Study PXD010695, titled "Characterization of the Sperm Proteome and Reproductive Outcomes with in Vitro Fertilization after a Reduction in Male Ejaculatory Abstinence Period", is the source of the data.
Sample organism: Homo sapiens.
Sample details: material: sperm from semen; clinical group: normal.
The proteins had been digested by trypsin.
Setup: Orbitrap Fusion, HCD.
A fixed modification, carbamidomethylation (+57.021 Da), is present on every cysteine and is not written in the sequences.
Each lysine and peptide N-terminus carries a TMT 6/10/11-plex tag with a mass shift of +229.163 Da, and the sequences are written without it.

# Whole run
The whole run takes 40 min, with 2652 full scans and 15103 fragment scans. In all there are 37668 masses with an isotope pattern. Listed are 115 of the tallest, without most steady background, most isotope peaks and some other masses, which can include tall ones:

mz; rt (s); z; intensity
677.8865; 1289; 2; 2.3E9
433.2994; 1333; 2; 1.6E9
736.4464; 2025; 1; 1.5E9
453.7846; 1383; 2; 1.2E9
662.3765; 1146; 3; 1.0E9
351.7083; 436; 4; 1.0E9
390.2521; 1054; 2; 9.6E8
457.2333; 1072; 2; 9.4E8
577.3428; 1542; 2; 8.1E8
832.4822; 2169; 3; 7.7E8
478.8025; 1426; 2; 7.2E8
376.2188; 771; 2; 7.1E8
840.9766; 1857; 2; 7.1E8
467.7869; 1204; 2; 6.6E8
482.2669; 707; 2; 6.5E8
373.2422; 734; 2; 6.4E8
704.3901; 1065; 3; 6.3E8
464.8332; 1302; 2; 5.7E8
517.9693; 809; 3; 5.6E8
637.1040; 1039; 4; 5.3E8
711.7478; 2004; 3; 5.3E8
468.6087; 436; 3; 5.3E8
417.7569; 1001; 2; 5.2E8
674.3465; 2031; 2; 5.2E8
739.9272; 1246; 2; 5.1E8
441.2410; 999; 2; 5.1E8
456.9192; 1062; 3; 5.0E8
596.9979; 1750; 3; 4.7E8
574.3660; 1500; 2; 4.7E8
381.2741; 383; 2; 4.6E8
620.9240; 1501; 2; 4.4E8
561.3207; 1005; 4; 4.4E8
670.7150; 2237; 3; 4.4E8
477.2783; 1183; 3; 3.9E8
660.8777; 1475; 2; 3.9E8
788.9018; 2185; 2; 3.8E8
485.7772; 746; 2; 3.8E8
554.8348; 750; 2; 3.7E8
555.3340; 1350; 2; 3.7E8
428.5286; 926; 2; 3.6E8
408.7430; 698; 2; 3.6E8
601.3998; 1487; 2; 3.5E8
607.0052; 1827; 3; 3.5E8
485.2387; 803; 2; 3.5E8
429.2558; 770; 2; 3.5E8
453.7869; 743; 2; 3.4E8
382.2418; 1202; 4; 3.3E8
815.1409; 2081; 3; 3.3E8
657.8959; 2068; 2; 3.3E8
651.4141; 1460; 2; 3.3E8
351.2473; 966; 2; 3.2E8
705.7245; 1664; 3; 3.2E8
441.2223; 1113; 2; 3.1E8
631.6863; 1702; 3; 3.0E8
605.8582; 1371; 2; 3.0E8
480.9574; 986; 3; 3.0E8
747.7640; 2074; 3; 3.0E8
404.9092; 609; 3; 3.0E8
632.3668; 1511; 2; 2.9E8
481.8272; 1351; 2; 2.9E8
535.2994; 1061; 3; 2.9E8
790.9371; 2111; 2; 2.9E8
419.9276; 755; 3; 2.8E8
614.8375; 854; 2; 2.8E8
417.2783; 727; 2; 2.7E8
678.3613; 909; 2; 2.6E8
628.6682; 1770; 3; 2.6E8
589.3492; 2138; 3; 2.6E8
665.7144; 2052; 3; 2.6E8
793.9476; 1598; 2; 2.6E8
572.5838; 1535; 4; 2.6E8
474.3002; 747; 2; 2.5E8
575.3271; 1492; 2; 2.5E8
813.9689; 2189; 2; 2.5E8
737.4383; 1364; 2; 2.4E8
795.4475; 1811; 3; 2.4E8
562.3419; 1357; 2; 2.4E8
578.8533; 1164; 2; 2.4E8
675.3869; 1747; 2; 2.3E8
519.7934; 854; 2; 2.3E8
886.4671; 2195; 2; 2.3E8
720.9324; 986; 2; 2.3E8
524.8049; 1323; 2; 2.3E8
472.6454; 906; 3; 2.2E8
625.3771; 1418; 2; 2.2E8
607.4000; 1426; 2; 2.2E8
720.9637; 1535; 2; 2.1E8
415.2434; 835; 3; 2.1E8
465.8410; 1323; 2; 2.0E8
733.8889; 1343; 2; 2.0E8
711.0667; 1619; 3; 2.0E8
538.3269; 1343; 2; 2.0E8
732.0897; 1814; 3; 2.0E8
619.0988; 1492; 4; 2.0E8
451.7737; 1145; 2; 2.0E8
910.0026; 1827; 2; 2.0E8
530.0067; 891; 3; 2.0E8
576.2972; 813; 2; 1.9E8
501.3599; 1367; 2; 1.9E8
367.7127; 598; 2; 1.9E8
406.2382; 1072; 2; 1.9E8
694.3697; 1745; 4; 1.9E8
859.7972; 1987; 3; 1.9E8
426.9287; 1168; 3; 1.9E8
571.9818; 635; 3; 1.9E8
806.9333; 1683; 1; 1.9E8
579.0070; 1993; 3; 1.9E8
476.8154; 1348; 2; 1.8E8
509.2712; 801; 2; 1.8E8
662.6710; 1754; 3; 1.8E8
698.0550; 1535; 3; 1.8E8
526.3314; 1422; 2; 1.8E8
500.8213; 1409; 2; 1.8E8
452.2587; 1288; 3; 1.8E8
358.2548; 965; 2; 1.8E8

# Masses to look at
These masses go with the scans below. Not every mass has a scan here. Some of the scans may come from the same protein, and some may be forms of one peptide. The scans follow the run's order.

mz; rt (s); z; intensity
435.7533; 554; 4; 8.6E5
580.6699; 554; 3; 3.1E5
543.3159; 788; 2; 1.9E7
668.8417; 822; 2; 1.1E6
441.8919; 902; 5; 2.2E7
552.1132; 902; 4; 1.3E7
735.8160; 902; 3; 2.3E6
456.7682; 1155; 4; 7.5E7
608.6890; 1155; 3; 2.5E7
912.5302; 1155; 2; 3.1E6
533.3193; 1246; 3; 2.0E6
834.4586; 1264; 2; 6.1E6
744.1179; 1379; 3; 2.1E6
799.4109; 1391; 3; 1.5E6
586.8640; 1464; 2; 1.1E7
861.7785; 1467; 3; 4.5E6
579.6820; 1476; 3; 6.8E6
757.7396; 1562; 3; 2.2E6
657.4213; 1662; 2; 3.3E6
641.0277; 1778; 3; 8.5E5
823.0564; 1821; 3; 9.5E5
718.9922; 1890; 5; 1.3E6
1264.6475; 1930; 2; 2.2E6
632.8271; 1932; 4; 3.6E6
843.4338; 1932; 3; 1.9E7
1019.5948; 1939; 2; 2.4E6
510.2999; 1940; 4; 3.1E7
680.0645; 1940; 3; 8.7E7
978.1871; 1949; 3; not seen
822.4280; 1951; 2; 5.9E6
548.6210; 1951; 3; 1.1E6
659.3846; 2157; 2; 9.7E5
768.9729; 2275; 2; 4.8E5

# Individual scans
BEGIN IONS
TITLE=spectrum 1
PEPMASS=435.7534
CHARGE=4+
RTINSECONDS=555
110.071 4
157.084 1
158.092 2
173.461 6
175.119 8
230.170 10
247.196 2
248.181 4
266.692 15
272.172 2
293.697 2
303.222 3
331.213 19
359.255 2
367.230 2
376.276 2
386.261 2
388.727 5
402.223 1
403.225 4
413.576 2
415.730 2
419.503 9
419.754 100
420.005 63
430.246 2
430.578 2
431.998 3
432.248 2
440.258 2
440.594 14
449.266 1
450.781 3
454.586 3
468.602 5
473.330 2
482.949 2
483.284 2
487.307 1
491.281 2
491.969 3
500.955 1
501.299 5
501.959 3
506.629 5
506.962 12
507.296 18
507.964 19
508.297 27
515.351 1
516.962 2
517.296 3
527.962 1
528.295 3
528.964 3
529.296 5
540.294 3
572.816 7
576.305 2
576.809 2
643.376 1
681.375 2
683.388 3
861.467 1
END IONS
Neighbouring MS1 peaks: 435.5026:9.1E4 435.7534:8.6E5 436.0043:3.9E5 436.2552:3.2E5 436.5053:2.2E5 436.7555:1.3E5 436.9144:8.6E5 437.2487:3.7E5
Annotation: 419.754 = parent-CH4SO++++, 420.005 = parent-CH4SO++++ iso1, 266.692 = y2++, 230.170 = intact tag, 175.119 = y1, 388.727 = y4++, 540.294 = b5++, 303.222 = a1, 158.092 = y1-NH3, 515.351 = y2-NH3
Rank 1: TM[Oxidation]KEDEKR (0.90)
From: Apoptosis-inducing factor 1, mitochondrial (AIFM1, O95831)

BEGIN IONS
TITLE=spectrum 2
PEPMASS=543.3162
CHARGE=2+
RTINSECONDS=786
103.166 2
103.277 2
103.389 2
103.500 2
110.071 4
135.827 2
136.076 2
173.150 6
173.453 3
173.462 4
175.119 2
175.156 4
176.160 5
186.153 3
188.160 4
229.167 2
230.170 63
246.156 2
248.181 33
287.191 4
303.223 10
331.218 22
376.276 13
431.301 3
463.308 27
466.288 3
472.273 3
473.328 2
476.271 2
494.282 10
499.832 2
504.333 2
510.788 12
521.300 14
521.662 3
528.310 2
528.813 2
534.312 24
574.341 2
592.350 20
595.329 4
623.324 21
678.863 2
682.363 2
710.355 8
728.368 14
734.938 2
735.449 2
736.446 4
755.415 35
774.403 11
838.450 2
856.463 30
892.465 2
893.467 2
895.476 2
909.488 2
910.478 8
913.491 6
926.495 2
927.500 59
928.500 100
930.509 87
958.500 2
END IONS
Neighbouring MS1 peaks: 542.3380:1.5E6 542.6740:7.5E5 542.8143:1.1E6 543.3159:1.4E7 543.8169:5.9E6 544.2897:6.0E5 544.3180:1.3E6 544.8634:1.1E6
Annotation: no assignments
Rank 1: unknown

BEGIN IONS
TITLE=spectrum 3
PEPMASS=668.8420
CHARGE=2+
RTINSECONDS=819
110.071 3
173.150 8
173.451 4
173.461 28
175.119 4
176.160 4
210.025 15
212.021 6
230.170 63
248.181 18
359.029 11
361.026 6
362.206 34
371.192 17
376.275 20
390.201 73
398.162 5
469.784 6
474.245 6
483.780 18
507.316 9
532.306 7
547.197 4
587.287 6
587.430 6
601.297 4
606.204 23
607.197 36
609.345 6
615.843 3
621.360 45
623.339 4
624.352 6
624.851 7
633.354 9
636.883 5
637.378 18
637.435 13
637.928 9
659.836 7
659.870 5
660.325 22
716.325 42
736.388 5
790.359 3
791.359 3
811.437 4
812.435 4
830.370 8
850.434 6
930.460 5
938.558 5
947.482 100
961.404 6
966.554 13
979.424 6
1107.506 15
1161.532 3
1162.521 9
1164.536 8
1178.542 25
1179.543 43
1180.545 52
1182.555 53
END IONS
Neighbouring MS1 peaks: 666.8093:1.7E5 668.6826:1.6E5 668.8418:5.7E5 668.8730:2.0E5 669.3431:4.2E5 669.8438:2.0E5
Annotation: 947.482 = y6, 390.201 = b1, 230.170 = intact tag, 621.360 = y3, 716.325 = b4, 362.206 = a1, 660.325 = parent-NH3++, 376.275 = y1, 507.316 = y2, 830.370 = b5, 659.836 = parent-H2O++, 961.404 = b6, 474.245 = y6++, 850.434 = y5, 736.388 = y4, 930.460 = y6-NH3, 601.297 = b3
Rank 1: CPNDNMK (0.99)
From: Lymphocyte antigen 6L (LY6L, H3BQJ8)

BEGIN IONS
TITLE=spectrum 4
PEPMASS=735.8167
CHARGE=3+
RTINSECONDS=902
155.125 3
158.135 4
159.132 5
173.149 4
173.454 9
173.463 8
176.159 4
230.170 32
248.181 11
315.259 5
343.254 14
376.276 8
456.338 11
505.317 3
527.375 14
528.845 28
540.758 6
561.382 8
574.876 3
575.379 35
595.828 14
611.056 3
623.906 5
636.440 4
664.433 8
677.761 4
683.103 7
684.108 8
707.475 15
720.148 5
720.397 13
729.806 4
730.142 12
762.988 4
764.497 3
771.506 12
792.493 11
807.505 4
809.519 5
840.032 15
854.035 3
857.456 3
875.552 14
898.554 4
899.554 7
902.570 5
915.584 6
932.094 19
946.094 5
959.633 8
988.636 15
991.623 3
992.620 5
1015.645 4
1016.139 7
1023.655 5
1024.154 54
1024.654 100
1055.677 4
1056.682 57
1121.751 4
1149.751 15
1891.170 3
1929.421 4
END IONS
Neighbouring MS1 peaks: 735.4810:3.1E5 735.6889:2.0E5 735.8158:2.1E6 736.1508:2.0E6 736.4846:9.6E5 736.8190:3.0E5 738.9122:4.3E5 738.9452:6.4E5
Annotation: 1056.682 = y5, 575.379 = b6++, 230.170 = intact tag, 528.845 = y5++, 932.094 = y10++, 707.475 = y6++, 1149.751 = b6, 840.032 = y8++, 527.375 = b3, 343.254 = b1, 875.552 = y9++, 771.506 = y7++, 730.142 = parent-NH3+++, 456.338 = b2, 792.493 = b5, 664.433 = b4, 959.633 = y4, 376.276 = y1, 915.584 = b10++, 315.259 = a1, 623.906 = b7++, 762.988 = y7-NH3++, 636.440 = a4, 1121.751 = a6, 729.806 = parent-H2O+++, 764.497 = a5, 505.317 = y2
Rank 1: LLAHQKPPKEK (0.99)
From: ATP-dependent 6-phosphofructokinase, liver type (PFKL, P17858)

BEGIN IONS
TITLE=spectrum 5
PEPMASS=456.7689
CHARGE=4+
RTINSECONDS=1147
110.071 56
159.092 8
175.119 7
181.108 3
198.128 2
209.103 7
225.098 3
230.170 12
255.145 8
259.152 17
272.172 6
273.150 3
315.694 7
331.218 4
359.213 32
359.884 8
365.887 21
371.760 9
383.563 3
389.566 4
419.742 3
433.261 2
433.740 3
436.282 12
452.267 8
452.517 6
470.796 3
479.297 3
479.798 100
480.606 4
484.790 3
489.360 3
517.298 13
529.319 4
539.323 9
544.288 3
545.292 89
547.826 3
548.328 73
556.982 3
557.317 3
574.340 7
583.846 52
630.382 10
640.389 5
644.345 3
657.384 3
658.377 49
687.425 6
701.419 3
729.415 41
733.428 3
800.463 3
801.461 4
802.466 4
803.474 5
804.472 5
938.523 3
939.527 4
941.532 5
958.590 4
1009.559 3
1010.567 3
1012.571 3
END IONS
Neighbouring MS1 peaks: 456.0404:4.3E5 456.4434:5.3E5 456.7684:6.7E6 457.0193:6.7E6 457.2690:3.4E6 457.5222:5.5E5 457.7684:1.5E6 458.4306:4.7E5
Annotation: 479.798 = y6++, 545.292 = b2, 548.328 = y7++, 110.071 = imm(H), 583.846 = y8++, 658.377 = b3, 729.415 = b4, 359.213 = b1, 365.887 = y7+++, 517.298 = a2, 230.170 = intact tag, 436.282 = y5++, 630.382 = a3, 539.323 = y7-H2O++, 371.760 = y4++, 452.267 = parent-H2O++++, 255.145 = y2-NH3, 159.092 = imm(W), 175.119 = y1, 209.103 = int AH, 574.340 = int SEK, 452.517 = parent-NH3++++, 272.172 = y2, 687.425 = int SEKL, 640.389 = y9++, 331.218 = a1, 480.606 = b8+++, 958.590 = y6, 389.566 = y8+++, 701.419 = a4, 181.108 = int AH-CO, 470.796 = y6-H2O++, 733.428 = y10++, 433.740 = b5++, 225.098 = int HS
Rank 1: EWIAHSEKLPR (0.99)
From: Sperm acrosome-associated protein 9 (SPACA9, Q96E40)

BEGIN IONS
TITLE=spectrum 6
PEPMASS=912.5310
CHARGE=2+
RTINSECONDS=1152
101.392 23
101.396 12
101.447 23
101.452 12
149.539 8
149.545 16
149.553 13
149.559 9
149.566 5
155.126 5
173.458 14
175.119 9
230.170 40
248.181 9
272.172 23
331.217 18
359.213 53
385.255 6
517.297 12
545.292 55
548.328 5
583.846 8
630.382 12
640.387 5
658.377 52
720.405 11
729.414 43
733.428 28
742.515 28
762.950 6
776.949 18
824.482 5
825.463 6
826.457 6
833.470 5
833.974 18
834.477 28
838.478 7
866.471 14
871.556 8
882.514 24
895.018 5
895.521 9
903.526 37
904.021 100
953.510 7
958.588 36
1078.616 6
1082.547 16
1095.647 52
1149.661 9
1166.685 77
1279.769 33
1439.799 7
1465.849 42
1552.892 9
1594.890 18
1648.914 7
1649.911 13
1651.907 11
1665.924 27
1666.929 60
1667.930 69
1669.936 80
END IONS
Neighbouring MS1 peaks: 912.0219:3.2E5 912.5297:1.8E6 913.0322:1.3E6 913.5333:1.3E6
Same neutral mass as scan 5, in a different charge state and at about the same time. Shared peaks include scan 5's b4, y1, y2, y6, y7++, y8++, y9++ and y10++.
Annotation: 904.021 = parent-NH3++, 1166.685 = y8, 545.292 = b2, 359.213 = b1, 658.377 = b3, 1095.647 = y7, 729.414 = b4, 1465.849 = y10, 230.170 = intact tag, 903.526 = parent-H2O++, 958.588 = y6, 1279.769 = y9, 742.515 = y4, 733.428 = y10++, 272.172 = y2, 776.949 = b9++, 331.217 = a1, 1082.547 = b7, 866.471 = b5, 630.382 = a3, 517.297 = a2, 720.405 = b8++, 1552.892 = b9, 1149.661 = y8-NH3, 175.119 = y1, 871.556 = y5, 583.846 = y8++, 1439.799 = b8, 953.510 = b6, 838.478 = a5, 1078.616 = y7-NH3, 385.255 = y3, 548.328 = y7++, 640.387 = y9++
Rank 1: EWIAHSEKLPR (0.99)
From: Sperm acrosome-associated protein 9 (SPACA9, Q96E40)

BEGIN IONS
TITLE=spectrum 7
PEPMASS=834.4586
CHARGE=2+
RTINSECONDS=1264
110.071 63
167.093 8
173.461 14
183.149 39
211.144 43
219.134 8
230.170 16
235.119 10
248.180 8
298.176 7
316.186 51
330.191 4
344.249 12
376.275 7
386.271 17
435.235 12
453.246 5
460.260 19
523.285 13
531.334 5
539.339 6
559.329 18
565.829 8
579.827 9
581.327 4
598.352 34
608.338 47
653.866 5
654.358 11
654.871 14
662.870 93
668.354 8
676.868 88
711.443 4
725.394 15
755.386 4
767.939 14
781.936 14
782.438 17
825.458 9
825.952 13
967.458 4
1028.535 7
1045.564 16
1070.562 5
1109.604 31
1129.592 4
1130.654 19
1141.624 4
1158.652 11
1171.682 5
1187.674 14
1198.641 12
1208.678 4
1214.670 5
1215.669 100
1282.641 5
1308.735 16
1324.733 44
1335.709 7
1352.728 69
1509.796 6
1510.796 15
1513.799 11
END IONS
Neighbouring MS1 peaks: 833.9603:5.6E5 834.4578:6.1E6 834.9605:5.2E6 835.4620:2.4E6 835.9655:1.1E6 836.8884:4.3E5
Annotation: 1215.669 = b9, 676.868 = b10++, 1352.728 = b10, 110.071 = imm(H), 316.186 = y3, 608.338 = b9++, 1324.733 = a10, 211.144 = int PL, 183.149 = int PL-CO, 598.352 = b3, 1130.654 = a8, 782.438 = b12++ iso1, 386.271 = b1, 1045.564 = b7, 230.170 = intact tag, 725.394 = b11++, 781.936 = b12++, 1187.674 = a9, 523.285 = b7++, 825.952 = parent-NH3++, 1198.641 = b9-NH3, 435.235 = y4-H2O, 1158.652 = b8, 235.119 = int HP, 825.458 = parent-H2O++, 579.827 = b8++, 219.134 = y2, 668.354 = b10-NH3++, 298.176 = y3-H2O, 1335.709 = b10-NH3, 1028.535 = b7-NH3, 453.246 = y4, 1282.641 = y12, 1070.562 = y10, 1141.624 = b8-NH3, 581.327 = b3-NH3
Rank 1: RPDLYGNLGHPLS (0.99)
From: Deaminated glutathione amidase (NIT1, Q86X76)
Looks chimeric with: TEVPGSVTEYK, charge 2, m/z 834.47; its peaks: 376.275 = y1, 460.260 = b2, 539.339 = y2, 559.329 = b3, 1109.604 = y8, 1129.592 = b9, 1208.678 = y9

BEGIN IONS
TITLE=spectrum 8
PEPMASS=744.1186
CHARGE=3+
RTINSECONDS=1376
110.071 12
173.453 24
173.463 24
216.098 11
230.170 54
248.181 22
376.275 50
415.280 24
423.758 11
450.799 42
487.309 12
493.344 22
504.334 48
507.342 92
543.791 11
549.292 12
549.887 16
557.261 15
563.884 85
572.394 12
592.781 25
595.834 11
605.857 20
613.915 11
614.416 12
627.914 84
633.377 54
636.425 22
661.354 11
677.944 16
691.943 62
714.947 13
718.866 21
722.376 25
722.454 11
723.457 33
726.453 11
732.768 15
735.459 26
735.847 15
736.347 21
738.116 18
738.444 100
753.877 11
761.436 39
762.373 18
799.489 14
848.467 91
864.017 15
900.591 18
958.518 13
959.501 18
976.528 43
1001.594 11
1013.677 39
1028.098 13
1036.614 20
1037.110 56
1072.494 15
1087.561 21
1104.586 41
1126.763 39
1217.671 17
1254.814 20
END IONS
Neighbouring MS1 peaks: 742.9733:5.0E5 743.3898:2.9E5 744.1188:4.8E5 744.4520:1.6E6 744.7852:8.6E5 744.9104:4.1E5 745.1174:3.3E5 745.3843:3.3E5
Annotation: 738.444 = parent-NH3+++, 507.342 = b5++, 848.467 = y5, 563.884 = b6++, 627.914 = b7++, 691.943 = b8++, 230.170 = intact tag, 633.377 = y3, 376.275 = y1, 504.334 = y2, 976.528 = y6, 450.799 = b4++, 1104.586 = y7, 1013.677 = b5, 1126.763 = b6, 761.436 = y4, 735.459 = b9++, 415.280 = b3++, 1087.561 = y7-NH3, 1254.814 = b7, 959.501 = y6-NH3, 738.116 = parent-H2O+++, 900.591 = b4, 1217.671 = y8, 864.017 = b11++, 799.489 = b10++, 958.518 = y6-H2O, 487.309 = y2-NH3, 726.453 = b9-H2O++, 543.791 = y7-H2O++, 216.098 = int QS
Rank 1: IKEALIQQSQEQK (0.99)
From: Coiled-coil domain-containing protein 91 (CCDC91, Q7Z6B0)

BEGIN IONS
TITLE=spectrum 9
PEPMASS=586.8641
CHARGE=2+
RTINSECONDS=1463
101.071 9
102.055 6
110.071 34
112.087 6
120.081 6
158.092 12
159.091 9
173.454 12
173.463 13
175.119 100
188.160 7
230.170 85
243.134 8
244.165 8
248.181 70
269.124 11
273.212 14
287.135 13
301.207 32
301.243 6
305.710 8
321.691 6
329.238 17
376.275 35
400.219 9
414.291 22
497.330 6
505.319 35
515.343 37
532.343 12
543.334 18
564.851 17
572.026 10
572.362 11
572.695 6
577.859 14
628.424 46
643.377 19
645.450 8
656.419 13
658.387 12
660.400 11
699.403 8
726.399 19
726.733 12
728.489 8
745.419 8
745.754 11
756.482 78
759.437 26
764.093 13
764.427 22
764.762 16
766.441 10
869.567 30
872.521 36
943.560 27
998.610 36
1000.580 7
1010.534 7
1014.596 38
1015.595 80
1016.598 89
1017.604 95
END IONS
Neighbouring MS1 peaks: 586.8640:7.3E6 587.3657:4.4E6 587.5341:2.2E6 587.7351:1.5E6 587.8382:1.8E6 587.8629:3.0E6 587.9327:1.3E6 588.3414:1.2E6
Annotation: 175.119 = y1, 230.170 = intact tag, 756.482 = b5, 628.424 = b4, 515.343 = b3, 872.521 = y7, 998.610 = b7, 301.207 = b1, 869.567 = b6, 759.437 = y6, 414.291 = b2, 577.859 = parent-H2O++, 273.212 = a1, 287.135 = y2-NH3, 658.387 = y5, 158.092 = y1-NH3, 400.219 = y3-NH3, 101.071 = imm(Q), 728.489 = a5, 112.087 = imm(R-NH3), 497.330 = b3-H2O, 102.055 = imm(E)
Rank 1: ALTLQLER (0.99)
From: Coiled-coil domain-containing protein 39 (CCDC39, Q9UFE4)

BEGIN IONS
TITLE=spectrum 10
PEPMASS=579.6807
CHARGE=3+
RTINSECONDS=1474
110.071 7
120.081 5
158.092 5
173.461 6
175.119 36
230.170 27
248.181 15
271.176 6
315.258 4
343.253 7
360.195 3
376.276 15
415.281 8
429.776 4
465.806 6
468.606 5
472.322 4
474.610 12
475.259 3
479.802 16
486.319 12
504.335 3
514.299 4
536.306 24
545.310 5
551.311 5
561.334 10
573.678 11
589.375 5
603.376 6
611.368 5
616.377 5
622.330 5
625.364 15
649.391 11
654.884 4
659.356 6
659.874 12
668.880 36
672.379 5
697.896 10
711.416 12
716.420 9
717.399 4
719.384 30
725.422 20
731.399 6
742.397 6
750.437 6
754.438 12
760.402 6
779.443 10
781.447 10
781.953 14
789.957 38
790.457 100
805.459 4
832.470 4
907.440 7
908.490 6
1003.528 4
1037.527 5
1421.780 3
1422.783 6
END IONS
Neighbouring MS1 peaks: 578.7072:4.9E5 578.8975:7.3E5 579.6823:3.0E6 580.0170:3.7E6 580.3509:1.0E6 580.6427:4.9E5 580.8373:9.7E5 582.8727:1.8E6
Annotation: 175.119 = y1, 668.880 = b7++, 230.170 = intact tag, 725.422 = b8++, 479.802 = b4++, 625.364 = b6++, 659.874 = b7-H2O++, 573.678 = parent-H2O+++, 779.443 = y6, 697.896 = y9++, 561.334 = b5++, 716.420 = b8-H2O++, 415.281 = b3++, 343.253 = b1, 908.490 = y7, 271.176 = y2-NH3, 1037.527 = y8, 616.377 = y5, 158.092 = y1-NH3, 315.258 = a1
Rank 1: LKEEYQSLIR (0.99)
From: Ubiquitin-fold modifier-conjugating enzyme 1 (UFC1, Q9Y3C8)
Looks chimeric with: VSENTM[Oxidation]LPFVSNR, charge 3, m/z 580.31; its peaks: 475.259 = y4, 545.310 = b3, 622.330 = y5, 659.356 = b4, 719.384 = y6, 760.402 = b5, 832.470 = y7, 907.440 = b6

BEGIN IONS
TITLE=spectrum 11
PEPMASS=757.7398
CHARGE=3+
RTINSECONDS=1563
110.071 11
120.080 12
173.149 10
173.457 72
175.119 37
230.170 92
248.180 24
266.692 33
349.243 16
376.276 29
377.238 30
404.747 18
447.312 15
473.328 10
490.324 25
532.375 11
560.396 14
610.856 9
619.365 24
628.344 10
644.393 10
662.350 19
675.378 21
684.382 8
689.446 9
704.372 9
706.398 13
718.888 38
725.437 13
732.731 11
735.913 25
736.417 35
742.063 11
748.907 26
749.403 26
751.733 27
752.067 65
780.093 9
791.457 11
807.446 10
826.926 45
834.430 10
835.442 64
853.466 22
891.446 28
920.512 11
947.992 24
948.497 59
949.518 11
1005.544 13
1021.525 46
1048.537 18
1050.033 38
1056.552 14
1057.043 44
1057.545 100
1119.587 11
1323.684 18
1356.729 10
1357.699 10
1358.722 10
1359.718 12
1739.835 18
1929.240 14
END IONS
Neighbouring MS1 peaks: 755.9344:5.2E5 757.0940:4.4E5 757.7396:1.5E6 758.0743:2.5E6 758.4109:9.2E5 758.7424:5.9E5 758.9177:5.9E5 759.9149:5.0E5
Annotation: 230.170 = intact tag, 752.067 = parent-NH3+++, 835.442 = b5, 826.926 = y12++, 718.888 = y10++, 175.119 = y1, 266.692 = y2++, 377.238 = b1, 891.446 = y13++, 751.733 = parent-H2O+++, 490.324 = b2, 619.365 = b3, 947.992 = y14++, 662.350 = y9++, 404.747 = y4++, 1323.684 = y9, 1739.835 = b13, 349.243 = a1, 706.398 = b4, 1005.544 = b7, 120.080 = imm(F), 1119.587 = b8, 920.512 = y5-NH3, 791.457 = y4-NH3, 532.375 = y2, 644.393 = y3-NH3, 807.446 = a5
Rank 1: FLESEIGNNTEFEKR (0.99)
From: Coiled-coil domain-containing protein 39 (CCDC39, Q9UFE4)

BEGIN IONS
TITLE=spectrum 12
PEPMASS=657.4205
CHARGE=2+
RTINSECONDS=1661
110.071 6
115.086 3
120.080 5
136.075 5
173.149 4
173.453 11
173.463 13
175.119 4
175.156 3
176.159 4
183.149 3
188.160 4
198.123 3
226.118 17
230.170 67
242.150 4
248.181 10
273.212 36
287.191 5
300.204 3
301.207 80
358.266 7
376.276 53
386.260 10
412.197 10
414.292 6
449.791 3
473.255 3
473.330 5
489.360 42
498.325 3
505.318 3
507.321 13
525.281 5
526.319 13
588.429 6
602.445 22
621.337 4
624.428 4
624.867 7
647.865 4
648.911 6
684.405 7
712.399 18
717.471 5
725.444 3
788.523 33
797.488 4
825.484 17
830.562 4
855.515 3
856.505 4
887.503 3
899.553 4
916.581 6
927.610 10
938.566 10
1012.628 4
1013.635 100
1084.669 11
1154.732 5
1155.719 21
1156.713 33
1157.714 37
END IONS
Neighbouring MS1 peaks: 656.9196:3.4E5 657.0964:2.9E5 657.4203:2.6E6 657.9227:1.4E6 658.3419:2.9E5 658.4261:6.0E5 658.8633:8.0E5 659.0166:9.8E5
Annotation: 1013.635 = y6, 301.207 = b1, 230.170 = intact tag, 376.276 = y1, 489.360 = y2, 273.212 = a1, 788.523 = y4, 602.445 = y3, 712.399 = b4, 226.118 = int PQ, 825.484 = b5, 526.319 = b3, 507.321 = y6++, 412.197 = int PQW, 938.566 = b6, 684.405 = a4, 358.266 = y1-H2O, 648.911 = parent-NH3++, 916.581 = y5, 525.281 = int PQWI, 899.553 = y5-NH3, 797.488 = a5, 498.325 = a3, 198.123 = int PQ-CO
Rank 1: APQWIIK (0.99)
From: Testis-specific gene 13 protein (TSGA13, Q96PP4)

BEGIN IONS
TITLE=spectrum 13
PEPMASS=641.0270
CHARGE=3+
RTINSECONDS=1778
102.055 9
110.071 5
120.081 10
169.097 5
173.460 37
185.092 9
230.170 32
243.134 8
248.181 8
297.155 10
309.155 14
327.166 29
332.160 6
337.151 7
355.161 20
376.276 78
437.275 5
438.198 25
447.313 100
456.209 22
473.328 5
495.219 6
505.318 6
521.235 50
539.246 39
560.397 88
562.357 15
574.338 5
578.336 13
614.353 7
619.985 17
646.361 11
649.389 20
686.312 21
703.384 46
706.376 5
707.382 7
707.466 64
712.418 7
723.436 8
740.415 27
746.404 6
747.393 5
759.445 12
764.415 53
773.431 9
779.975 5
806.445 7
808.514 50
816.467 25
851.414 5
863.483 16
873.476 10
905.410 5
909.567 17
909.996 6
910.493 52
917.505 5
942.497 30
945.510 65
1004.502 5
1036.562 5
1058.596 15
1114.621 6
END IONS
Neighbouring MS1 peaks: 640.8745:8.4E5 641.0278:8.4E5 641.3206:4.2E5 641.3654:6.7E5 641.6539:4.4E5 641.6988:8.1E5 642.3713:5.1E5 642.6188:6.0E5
Annotation: no assignments
Rank 1: no peptide assigned

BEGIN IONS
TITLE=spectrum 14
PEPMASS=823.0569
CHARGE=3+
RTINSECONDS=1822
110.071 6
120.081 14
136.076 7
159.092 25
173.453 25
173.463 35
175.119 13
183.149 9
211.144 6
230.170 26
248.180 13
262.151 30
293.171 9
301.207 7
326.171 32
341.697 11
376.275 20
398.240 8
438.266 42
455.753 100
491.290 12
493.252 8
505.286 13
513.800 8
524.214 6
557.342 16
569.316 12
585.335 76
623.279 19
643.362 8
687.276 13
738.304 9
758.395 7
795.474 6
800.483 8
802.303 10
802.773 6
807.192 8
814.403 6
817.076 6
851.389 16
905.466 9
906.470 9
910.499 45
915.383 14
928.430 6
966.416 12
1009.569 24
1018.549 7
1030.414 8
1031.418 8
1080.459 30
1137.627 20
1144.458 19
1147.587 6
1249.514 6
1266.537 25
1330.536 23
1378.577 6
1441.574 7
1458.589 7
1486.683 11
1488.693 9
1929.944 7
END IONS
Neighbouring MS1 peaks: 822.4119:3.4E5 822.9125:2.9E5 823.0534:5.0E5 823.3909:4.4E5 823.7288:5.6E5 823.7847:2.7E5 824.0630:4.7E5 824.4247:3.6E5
Annotation: 455.753 = b6++, 585.335 = b3, 910.499 = b6, 438.266 = b2, 326.171 = int PLD, 1080.459 = y9-CH4SO, 262.151 = y2, 230.170 = intact tag, 159.092 = imm(W), 1266.537 = y10-CH4SO, 1009.569 = b7, 1330.536 = y10, 1137.627 = b8, 1144.458 = y9, 623.279 = y5-CH4SO, 851.389 = y7-CH4SO, 557.342 = a3, 120.081 = imm(F), 915.383 = y7, 505.286 = b7++, 175.119 = y1, 687.276 = y5, 966.416 = y8-CH4SO, 569.316 = b8++, 341.697 = b4++, 802.303 = y6, 738.304 = y6-CH4SO, 293.171 = b3++, 183.149 = int PL-CO, 398.240 = b5++, 1031.418 = y8 iso1, 1030.414 = y8, 301.207 = b1, 136.076 = imm(Y), 1441.574 = y11-NH3, 1458.589 = y11, 524.214 = y4, 110.071 = imm(H), 795.474 = b5, 211.144 = int PL
Rank 1: AHFPLDVQWNDLDYM[Oxidation]DSR (0.99)
From: Lysosomal alpha-glucosidase (GAA, P10253)

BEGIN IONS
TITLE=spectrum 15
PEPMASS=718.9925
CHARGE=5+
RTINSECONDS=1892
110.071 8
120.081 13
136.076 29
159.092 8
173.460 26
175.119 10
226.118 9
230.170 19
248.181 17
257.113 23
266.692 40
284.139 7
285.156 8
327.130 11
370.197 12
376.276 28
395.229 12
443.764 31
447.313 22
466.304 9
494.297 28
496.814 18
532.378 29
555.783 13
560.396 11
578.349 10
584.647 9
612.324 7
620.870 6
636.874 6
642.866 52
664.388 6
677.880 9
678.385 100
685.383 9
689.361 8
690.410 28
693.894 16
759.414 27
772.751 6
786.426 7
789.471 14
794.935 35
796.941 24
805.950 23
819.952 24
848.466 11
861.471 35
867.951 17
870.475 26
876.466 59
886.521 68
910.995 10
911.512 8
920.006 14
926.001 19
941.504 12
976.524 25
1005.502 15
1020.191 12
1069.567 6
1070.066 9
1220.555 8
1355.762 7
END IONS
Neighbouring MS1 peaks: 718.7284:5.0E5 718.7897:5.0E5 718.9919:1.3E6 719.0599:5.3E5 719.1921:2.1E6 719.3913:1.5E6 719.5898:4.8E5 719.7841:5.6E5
Annotation: 678.385 = b7++, 876.466 = y12++, 642.866 = b6++, 266.692 = y2++, 794.935 = y11++, 861.471 = b10-H2O++, 136.076 = imm(Y), 532.378 = y2, 759.414 = y10++, 870.475 = b10++, 976.524 = y14++, 819.952 = b9++, 926.001 = y13++, 230.170 = intact tag, 496.814 = b4++, 867.951 = y12-NH3++, 693.894 = y9++, 920.006 = b11++, 1020.191 = b21+++, 175.119 = y1, 578.349 = b5++, 584.647 = y12+++, 1070.066 = y15++ iso1, 685.383 = y9-NH3++, 159.092 = imm(W), 284.139 = int PW, 1355.762 = b7, 786.426 = y11-NH3++, 1069.567 = y15++, 636.874 = y8++
Rank 1: EIYKYEAPWTVYAMNWSVRPDKR at M+1 (0.99)
From: DDB1- and CUL4-associated factor 7 (DCAF7, P61962)

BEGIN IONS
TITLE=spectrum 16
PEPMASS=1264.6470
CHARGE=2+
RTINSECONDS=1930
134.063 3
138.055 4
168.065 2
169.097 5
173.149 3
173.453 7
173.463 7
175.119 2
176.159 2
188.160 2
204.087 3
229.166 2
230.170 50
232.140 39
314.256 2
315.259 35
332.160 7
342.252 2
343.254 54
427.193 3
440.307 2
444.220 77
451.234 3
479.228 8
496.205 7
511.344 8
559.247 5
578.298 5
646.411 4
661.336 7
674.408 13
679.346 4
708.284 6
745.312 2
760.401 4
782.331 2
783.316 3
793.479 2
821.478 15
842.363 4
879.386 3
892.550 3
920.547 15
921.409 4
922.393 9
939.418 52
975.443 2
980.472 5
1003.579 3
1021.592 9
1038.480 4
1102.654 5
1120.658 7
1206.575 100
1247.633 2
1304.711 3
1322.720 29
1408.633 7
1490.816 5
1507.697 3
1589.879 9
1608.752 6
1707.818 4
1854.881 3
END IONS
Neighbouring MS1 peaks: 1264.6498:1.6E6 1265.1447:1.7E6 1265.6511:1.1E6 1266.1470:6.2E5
Annotation: 1206.575 = y12, 444.220 = y4, 343.254 = b1, 939.418 = y9, 230.170 = intact tag, 232.140 = y2, 315.259 = a1, 1322.720 = b10, 821.478 = b5, 920.547 = b6, 674.408 = b4, 1589.879 = b13, 922.393 = y9-NH3, 1021.592 = b7, 511.344 = b3, 479.228 = int PAYF, 1408.633 = y14, 332.160 = int PAY, 1120.658 = b8, 496.205 = int PPGED, 1608.752 = y16, 578.298 = int PAYFV, 1490.816 = b12, 1102.654 = b8-H2O, 559.247 = y5, 169.097 = int PA, 646.411 = a4, 1038.480 = y10, 1707.818 = y17, 921.409 = y9-H2O, 679.346 = int PAYFVT, 842.363 = y8, 1304.711 = b10-H2O, 1003.579 = b7-H2O, 892.550 = a6, 1854.881 = y18, 1507.697 = y15, 427.193 = y4-NH3, 793.479 = a5, 440.307 = b2, 745.312 = y7, 175.119 = y1
Rank 1: IPAYFVTVSDPAVPPGEDPDGR (0.99)
From: Valine--tRNA ligase (VARS1, P26640)

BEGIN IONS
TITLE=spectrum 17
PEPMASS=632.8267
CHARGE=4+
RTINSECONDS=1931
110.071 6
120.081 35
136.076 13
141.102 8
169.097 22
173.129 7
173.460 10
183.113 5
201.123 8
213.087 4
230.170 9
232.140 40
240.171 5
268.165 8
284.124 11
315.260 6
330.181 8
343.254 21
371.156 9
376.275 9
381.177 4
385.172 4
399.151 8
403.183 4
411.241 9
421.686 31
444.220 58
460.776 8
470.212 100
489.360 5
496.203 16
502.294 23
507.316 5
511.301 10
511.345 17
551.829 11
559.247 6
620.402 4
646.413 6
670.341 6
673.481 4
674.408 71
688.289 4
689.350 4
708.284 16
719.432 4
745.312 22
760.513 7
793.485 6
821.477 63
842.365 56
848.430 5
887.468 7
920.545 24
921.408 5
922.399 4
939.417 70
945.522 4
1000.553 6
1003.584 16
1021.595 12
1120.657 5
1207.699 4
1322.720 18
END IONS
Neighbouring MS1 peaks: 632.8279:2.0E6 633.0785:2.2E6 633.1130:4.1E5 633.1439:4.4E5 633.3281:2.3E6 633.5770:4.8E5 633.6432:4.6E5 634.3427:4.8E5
Same neutral mass as scan 16, in a different charge state and at about the same time. Recurring here: scan 16's b8, b10, y2, y4, y5, y7, y8 and y9.
Annotation: 470.212 = y9++, 674.408 = b4, 939.417 = y9, 821.477 = b5, 444.220 = y4, 842.365 = y8, 232.140 = y2, 120.081 = imm(F), 421.686 = y8++, 920.545 = b6, 745.312 = y7, 169.097 = int PA, 343.254 = b1, 1322.720 = b10, 511.345 = b3, 496.203 = int PPGED, 1003.584 = b7-H2O, 136.076 = imm(Y), 1021.595 = b7, 284.124 = int DPA, 371.156 = int SDPA, 230.170 = intact tag, 201.123 = int VT, 268.165 = int PAV, 141.102 = int PA-CO, 399.151 = int PGED, 173.129 = int VT-CO, 646.413 = a4, 559.247 = y5, 793.485 = a5, 315.260 = a1, 1120.657 = b8, 921.408 = y9-H2O, 183.113 = int VT-H2O, 922.399 = y9-NH3, 688.289 = y6, 1207.699 = b9, 213.087 = int DP, 381.177 = int PPGE, 403.183 = int TVSD
Rank 1: IPAYFVTVSDPAVPPGEDPDGR (0.99)
From: Valine--tRNA ligase (VARS1, P26640)

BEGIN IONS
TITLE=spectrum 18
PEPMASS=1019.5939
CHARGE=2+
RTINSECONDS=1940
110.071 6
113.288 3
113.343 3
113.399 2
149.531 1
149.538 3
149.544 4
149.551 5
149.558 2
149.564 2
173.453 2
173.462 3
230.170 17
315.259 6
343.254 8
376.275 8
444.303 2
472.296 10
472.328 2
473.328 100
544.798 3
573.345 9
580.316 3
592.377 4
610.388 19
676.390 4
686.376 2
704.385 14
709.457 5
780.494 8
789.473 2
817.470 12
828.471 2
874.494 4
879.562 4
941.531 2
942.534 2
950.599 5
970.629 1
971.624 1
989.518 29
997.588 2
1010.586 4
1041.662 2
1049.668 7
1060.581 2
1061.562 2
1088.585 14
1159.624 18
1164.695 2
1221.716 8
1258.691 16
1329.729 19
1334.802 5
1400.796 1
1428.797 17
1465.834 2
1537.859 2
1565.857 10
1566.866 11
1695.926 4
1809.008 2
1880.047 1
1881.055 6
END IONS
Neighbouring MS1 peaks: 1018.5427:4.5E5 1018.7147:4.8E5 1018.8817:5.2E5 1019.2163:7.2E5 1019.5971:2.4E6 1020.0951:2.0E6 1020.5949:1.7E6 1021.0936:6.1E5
Annotation: 473.328 = y2, 989.518 = b7, 1329.729 = b11, 610.388 = y3, 1159.624 = b9, 230.170 = intact tag, 1428.797 = b12, 1258.691 = b10, 704.385 = b4, 1088.585 = b8, 817.470 = b5, 1566.866 = b13 iso1, 1565.857 = b13, 472.296 = b2, 573.345 = b3, 1221.716 = y10, 376.275 = y1, 780.494 = y5, 343.254 = b1, 1049.668 = y8, 110.071 = imm(H), 315.259 = a1, 1334.802 = y11, 709.457 = y4, 950.599 = y7, 874.494 = b6, 1010.586 = parent-H2O++, 879.562 = y6, 1695.926 = y14, 592.377 = y3-H2O, 676.390 = a4, 1537.859 = a13, 1164.695 = y9, 1465.834 = y12, 444.303 = a2, 686.376 = b4-H2O, 789.473 = a5, 1400.796 = a12
Rank 1: IETMLGDVAVAVHPK (0.99)
From: Valine--tRNA ligase (VARS1, P26640)

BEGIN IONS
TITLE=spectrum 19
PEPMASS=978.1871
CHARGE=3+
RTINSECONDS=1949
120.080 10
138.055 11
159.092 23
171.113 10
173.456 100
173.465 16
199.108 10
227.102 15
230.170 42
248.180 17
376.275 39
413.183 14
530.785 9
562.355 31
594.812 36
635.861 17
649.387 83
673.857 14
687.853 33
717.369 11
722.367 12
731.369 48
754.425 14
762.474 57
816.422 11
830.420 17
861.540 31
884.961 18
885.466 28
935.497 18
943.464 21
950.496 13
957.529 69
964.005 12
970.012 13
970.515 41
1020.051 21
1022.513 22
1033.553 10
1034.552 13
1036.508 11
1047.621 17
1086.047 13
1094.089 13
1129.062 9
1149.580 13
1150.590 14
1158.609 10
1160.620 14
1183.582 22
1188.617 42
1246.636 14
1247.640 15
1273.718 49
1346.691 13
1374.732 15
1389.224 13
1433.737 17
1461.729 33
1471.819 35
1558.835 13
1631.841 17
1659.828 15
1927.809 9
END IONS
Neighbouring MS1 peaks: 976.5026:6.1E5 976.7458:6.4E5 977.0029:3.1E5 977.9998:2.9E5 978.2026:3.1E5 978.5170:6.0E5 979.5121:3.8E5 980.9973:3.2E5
Annotation: 649.387 = y3, 762.474 = y4, 1273.718 = y8, 731.369 = b12++, 230.170 = intact tag, 1188.617 = b10, 376.275 = y1, 594.812 = b10++, 1471.819 = y10, 1461.729 = b12, 687.853 = b11++, 861.540 = y5, 562.355 = y2, 159.092 = imm(W), 943.464 = b16++, 830.420 = b14++, 1631.841 = a14, 1047.621 = y6, 1433.737 = a12, 1659.828 = b14, 227.102 = int PE, 1160.620 = a10, 413.183 = int PEW, 1558.835 = y11, 1086.047 = b18++, 722.367 = b12-H2O++, 1036.508 = b17++, 171.113 = int PT-CO, 199.108 = int PT, 530.785 = b9++
Rank 1: RPSTSSASGQWSPTPEWVLSWK (0.99)
From: Protein HID1 (HID1, Q8IV36)

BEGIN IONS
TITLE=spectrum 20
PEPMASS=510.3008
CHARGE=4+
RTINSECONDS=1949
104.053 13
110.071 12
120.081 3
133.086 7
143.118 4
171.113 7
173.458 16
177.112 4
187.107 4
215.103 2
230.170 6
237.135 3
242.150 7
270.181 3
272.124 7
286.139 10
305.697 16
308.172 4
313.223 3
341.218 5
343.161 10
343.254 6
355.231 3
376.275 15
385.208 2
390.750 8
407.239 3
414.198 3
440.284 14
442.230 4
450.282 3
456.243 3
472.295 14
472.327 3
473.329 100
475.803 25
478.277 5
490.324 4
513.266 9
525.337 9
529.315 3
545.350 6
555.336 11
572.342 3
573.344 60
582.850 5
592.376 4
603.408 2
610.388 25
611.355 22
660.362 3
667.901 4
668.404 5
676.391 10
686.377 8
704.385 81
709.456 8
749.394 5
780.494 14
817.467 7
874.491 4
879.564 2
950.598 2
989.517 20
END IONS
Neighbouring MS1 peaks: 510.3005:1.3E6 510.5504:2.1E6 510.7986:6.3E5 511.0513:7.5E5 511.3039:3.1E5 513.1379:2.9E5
Same neutral mass as scan 18, at another charge and at about the same time. Shared peaks include that scan's b7, y1, y2, y3, y4, y5, y6 and y7.
Annotation: 473.329 = y2, 704.385 = b4, 573.344 = b3, 610.388 = y3, 475.803 = y7++, 611.355 = y10++, 989.517 = b7, 305.697 = y3++, 376.275 = y1, 472.295 = b2, 780.494 = y5, 440.284 = y6++, 104.053 = imm(M), 110.071 = imm(H), 555.336 = b3-H2O, 676.391 = a4, 286.139 = int LGD, 343.161 = int GDVA, 525.337 = y8++, 390.750 = y5++, 709.456 = y4, 686.377 = b4-H2O, 817.467 = b5, 272.124 = int GDV, 242.150 = int AVA, 171.113 = int LG, 230.170 = intact tag, 343.254 = b1, 545.350 = a3, 582.850 = y9++, 341.218 = int VAVA, 668.404 = y11++ iso1, 187.107 = int DV-CO, 667.901 = y11++, 592.376 = y3-H2O, 143.118 = int LG-CO, 308.172 = int AVH, 874.491 = b6, 237.135 = int VH, 355.231 = y4++, 270.181 = int VAV, 407.239 = int VAVH, 879.564 = y6, 950.598 = y7, 215.103 = int DV, 385.208 = int LGDV
Rank 1: IETMLGDVAVAVHPK (0.99)
From: Valine--tRNA ligase (VARS1, P26640)

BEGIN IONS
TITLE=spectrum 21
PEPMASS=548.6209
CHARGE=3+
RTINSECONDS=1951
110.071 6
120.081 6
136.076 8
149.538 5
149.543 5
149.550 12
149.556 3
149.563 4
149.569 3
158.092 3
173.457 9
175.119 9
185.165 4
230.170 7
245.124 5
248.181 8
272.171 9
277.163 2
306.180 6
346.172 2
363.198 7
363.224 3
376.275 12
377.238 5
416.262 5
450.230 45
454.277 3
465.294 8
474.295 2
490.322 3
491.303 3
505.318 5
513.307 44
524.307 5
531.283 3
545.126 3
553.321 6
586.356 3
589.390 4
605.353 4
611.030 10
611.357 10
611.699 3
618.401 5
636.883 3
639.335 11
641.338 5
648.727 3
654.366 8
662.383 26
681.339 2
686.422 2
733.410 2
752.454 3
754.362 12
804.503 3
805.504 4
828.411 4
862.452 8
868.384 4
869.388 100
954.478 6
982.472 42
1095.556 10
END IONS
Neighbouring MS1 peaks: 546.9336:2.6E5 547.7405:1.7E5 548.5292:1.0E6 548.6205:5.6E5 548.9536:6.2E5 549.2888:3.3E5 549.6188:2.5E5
Annotation: 869.388 = b5, 450.230 = y4, 982.472 = b6, 662.383 = y6, 754.362 = b4, 639.335 = b3, 1095.556 = b7, 175.119 = y1, 230.170 = intact tag, 363.198 = y3, 120.081 = imm(F), 954.478 = a6, 524.307 = b2, 377.238 = b1, 245.124 = y2-NH3, 531.283 = y5-H2O, 158.092 = y1-NH3, 346.172 = y3-NH3
Rank 1: FFDDDLLVSTSR (0.99)
From: Retinal rod rhodopsin-sensitive cGMP 3',5'-cyclic phosphodiesterase subunit delta (PDE6D, O43924)

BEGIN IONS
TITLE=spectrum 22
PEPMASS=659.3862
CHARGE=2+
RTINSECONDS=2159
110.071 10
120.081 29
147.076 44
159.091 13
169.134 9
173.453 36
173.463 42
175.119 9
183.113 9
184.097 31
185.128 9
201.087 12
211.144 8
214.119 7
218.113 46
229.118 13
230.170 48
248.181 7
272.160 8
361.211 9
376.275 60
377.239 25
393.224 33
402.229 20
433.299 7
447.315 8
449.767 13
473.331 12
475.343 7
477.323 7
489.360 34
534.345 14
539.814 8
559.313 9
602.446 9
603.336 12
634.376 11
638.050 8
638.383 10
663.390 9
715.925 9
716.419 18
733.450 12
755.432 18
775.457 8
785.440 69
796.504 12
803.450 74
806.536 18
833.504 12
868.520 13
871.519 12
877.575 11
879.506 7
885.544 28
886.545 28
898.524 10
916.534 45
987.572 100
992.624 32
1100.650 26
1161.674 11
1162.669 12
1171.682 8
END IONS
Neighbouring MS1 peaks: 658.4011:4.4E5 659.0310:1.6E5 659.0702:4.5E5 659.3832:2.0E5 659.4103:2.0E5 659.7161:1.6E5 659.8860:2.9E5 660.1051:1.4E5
Annotation: 987.572 = b7, 803.450 = b5, 785.440 = b5-H2O, 230.170 = intact tag, 218.113 = y2, 916.534 = b6, 147.076 = y1, 120.081 = imm(F), 1100.650 = b8, 377.239 = b1, 716.419 = b4, 603.336 = b3, 201.087 = y2-NH3, 898.524 = b6-H2O, 185.128 = int LA, 272.160 = int SLA, 775.457 = a5, 1171.682 = b9
Rank 1: FPELSLALAQ (0.99)
From: Deaminated glutathione amidase (NIT1, Q86X76)

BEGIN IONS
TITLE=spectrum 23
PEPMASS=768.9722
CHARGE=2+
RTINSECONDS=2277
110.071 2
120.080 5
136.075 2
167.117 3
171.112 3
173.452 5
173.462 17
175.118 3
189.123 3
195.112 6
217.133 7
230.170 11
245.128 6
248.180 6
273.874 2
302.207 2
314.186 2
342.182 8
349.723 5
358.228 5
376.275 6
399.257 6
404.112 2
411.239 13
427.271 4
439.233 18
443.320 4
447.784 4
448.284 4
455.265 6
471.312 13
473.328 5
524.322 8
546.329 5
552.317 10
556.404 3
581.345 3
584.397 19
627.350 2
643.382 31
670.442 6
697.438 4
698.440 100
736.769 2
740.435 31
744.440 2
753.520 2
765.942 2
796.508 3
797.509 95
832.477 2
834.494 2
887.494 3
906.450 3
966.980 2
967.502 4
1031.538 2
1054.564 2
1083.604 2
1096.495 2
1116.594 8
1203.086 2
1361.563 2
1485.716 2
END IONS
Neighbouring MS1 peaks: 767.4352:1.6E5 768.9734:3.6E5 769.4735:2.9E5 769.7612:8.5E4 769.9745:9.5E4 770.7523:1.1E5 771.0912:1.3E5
Annotation: 698.440 = b5, 797.509 = b6, 740.435 = y7, 643.382 = y6, 584.397 = b4, 439.233 = int PPPF, 471.312 = b3, 230.170 = intact tag, 552.317 = int PPPFL, 342.182 = int PPF, 217.133 = int PF-CO, 670.442 = a5, 195.112 = int PP, 245.128 = int PF, 455.265 = int PPFL, 120.080 = imm(F), 546.329 = y5, 358.228 = b2, 443.320 = a3, 189.123 = y2, 167.117 = int PP-CO, 556.404 = a4, 171.112 = y2-H2O, 302.207 = y3
Rank 1: GALINVPPPFLGL (0.99)
From: Valine--tRNA ligase (VARS1, P26640)

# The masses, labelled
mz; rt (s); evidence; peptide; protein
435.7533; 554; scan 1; TM[Oxidation]KEDEKR; AIFM1
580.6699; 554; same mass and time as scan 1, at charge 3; TM[Oxidation]KEDEKR; AIFM1
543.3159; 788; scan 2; unassigned; -
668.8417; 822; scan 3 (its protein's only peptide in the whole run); CPNDNMK; LY6L (rests on one peptide)
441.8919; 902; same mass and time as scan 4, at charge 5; LLAHQKPPKEK; PFKL
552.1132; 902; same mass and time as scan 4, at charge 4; LLAHQKPPKEK; PFKL
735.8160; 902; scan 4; LLAHQKPPKEK; PFKL
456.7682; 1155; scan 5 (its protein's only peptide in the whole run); EWIAHSEKLPR; SPACA9 (rests on one peptide)
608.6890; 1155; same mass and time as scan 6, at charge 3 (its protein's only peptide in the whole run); EWIAHSEKLPR; SPACA9 (rests on one peptide)
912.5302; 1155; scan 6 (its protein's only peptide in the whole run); EWIAHSEKLPR; SPACA9 (rests on one peptide)
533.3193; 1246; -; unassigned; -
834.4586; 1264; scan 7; RPDLYGNLGHPLS; NIT1
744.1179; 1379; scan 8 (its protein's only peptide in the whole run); IKEALIQQSQEQK; CCDC91 (rests on one peptide)
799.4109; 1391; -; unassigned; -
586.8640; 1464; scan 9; ALTLQLER; CCDC39
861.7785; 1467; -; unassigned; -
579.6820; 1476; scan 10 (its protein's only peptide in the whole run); LKEEYQSLIR; UFC1 (rests on one peptide)
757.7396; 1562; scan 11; FLESEIGNNTEFEKR; CCDC39
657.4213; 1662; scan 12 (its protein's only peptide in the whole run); APQWIIK; TSGA13 (rests on one peptide)
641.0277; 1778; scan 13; unassigned; -
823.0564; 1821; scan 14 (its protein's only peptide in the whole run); AHFPLDVQWNDLDYM[Oxidation]DSR; GAA (rests on one peptide)
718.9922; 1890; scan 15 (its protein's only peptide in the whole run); EIYKYEAPWTVYAMNWSVRPDKR at M+1; DCAF7 (rests on one peptide)
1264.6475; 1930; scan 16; IPAYFVTVSDPAVPPGEDPDGR; VARS1
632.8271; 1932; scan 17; IPAYFVTVSDPAVPPGEDPDGR; VARS1
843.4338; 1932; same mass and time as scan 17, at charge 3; IPAYFVTVSDPAVPPGEDPDGR; VARS1
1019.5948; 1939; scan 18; IETMLGDVAVAVHPK; VARS1
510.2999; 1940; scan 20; IETMLGDVAVAVHPK; VARS1
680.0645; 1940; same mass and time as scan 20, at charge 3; IETMLGDVAVAVHPK; VARS1
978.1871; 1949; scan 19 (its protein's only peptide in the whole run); RPSTSSASGQWSPTPEWVLSWK; HID1 (rests on one peptide)
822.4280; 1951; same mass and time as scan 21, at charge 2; FFDDDLLVSTSR; PDE6D
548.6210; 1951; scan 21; FFDDDLLVSTSR; PDE6D
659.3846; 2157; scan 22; FPELSLALAQ; NIT1
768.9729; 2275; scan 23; GALINVPPPFLGL; VARS1

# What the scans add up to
- Scans 7 and 22: 2 peptides of Deaminated glutathione amidase (NIT1, Q86X76). These scans cover residues 208-217 and 315-327 of its 327 residues.
- Scans 9 and 11: 2 peptides of Coiled-coil domain-containing protein 39 (CCDC39, Q9UFE4). These scans cover residues 173-180 and 268-282 of its 941 residues.
- Scans 16, 17, 18, 20 and 23: 3 peptides of Valine--tRNA ligase (VARS1, P26640). These scans cover residues 538-552, 619-631 and 731-752 of its 1264 residues.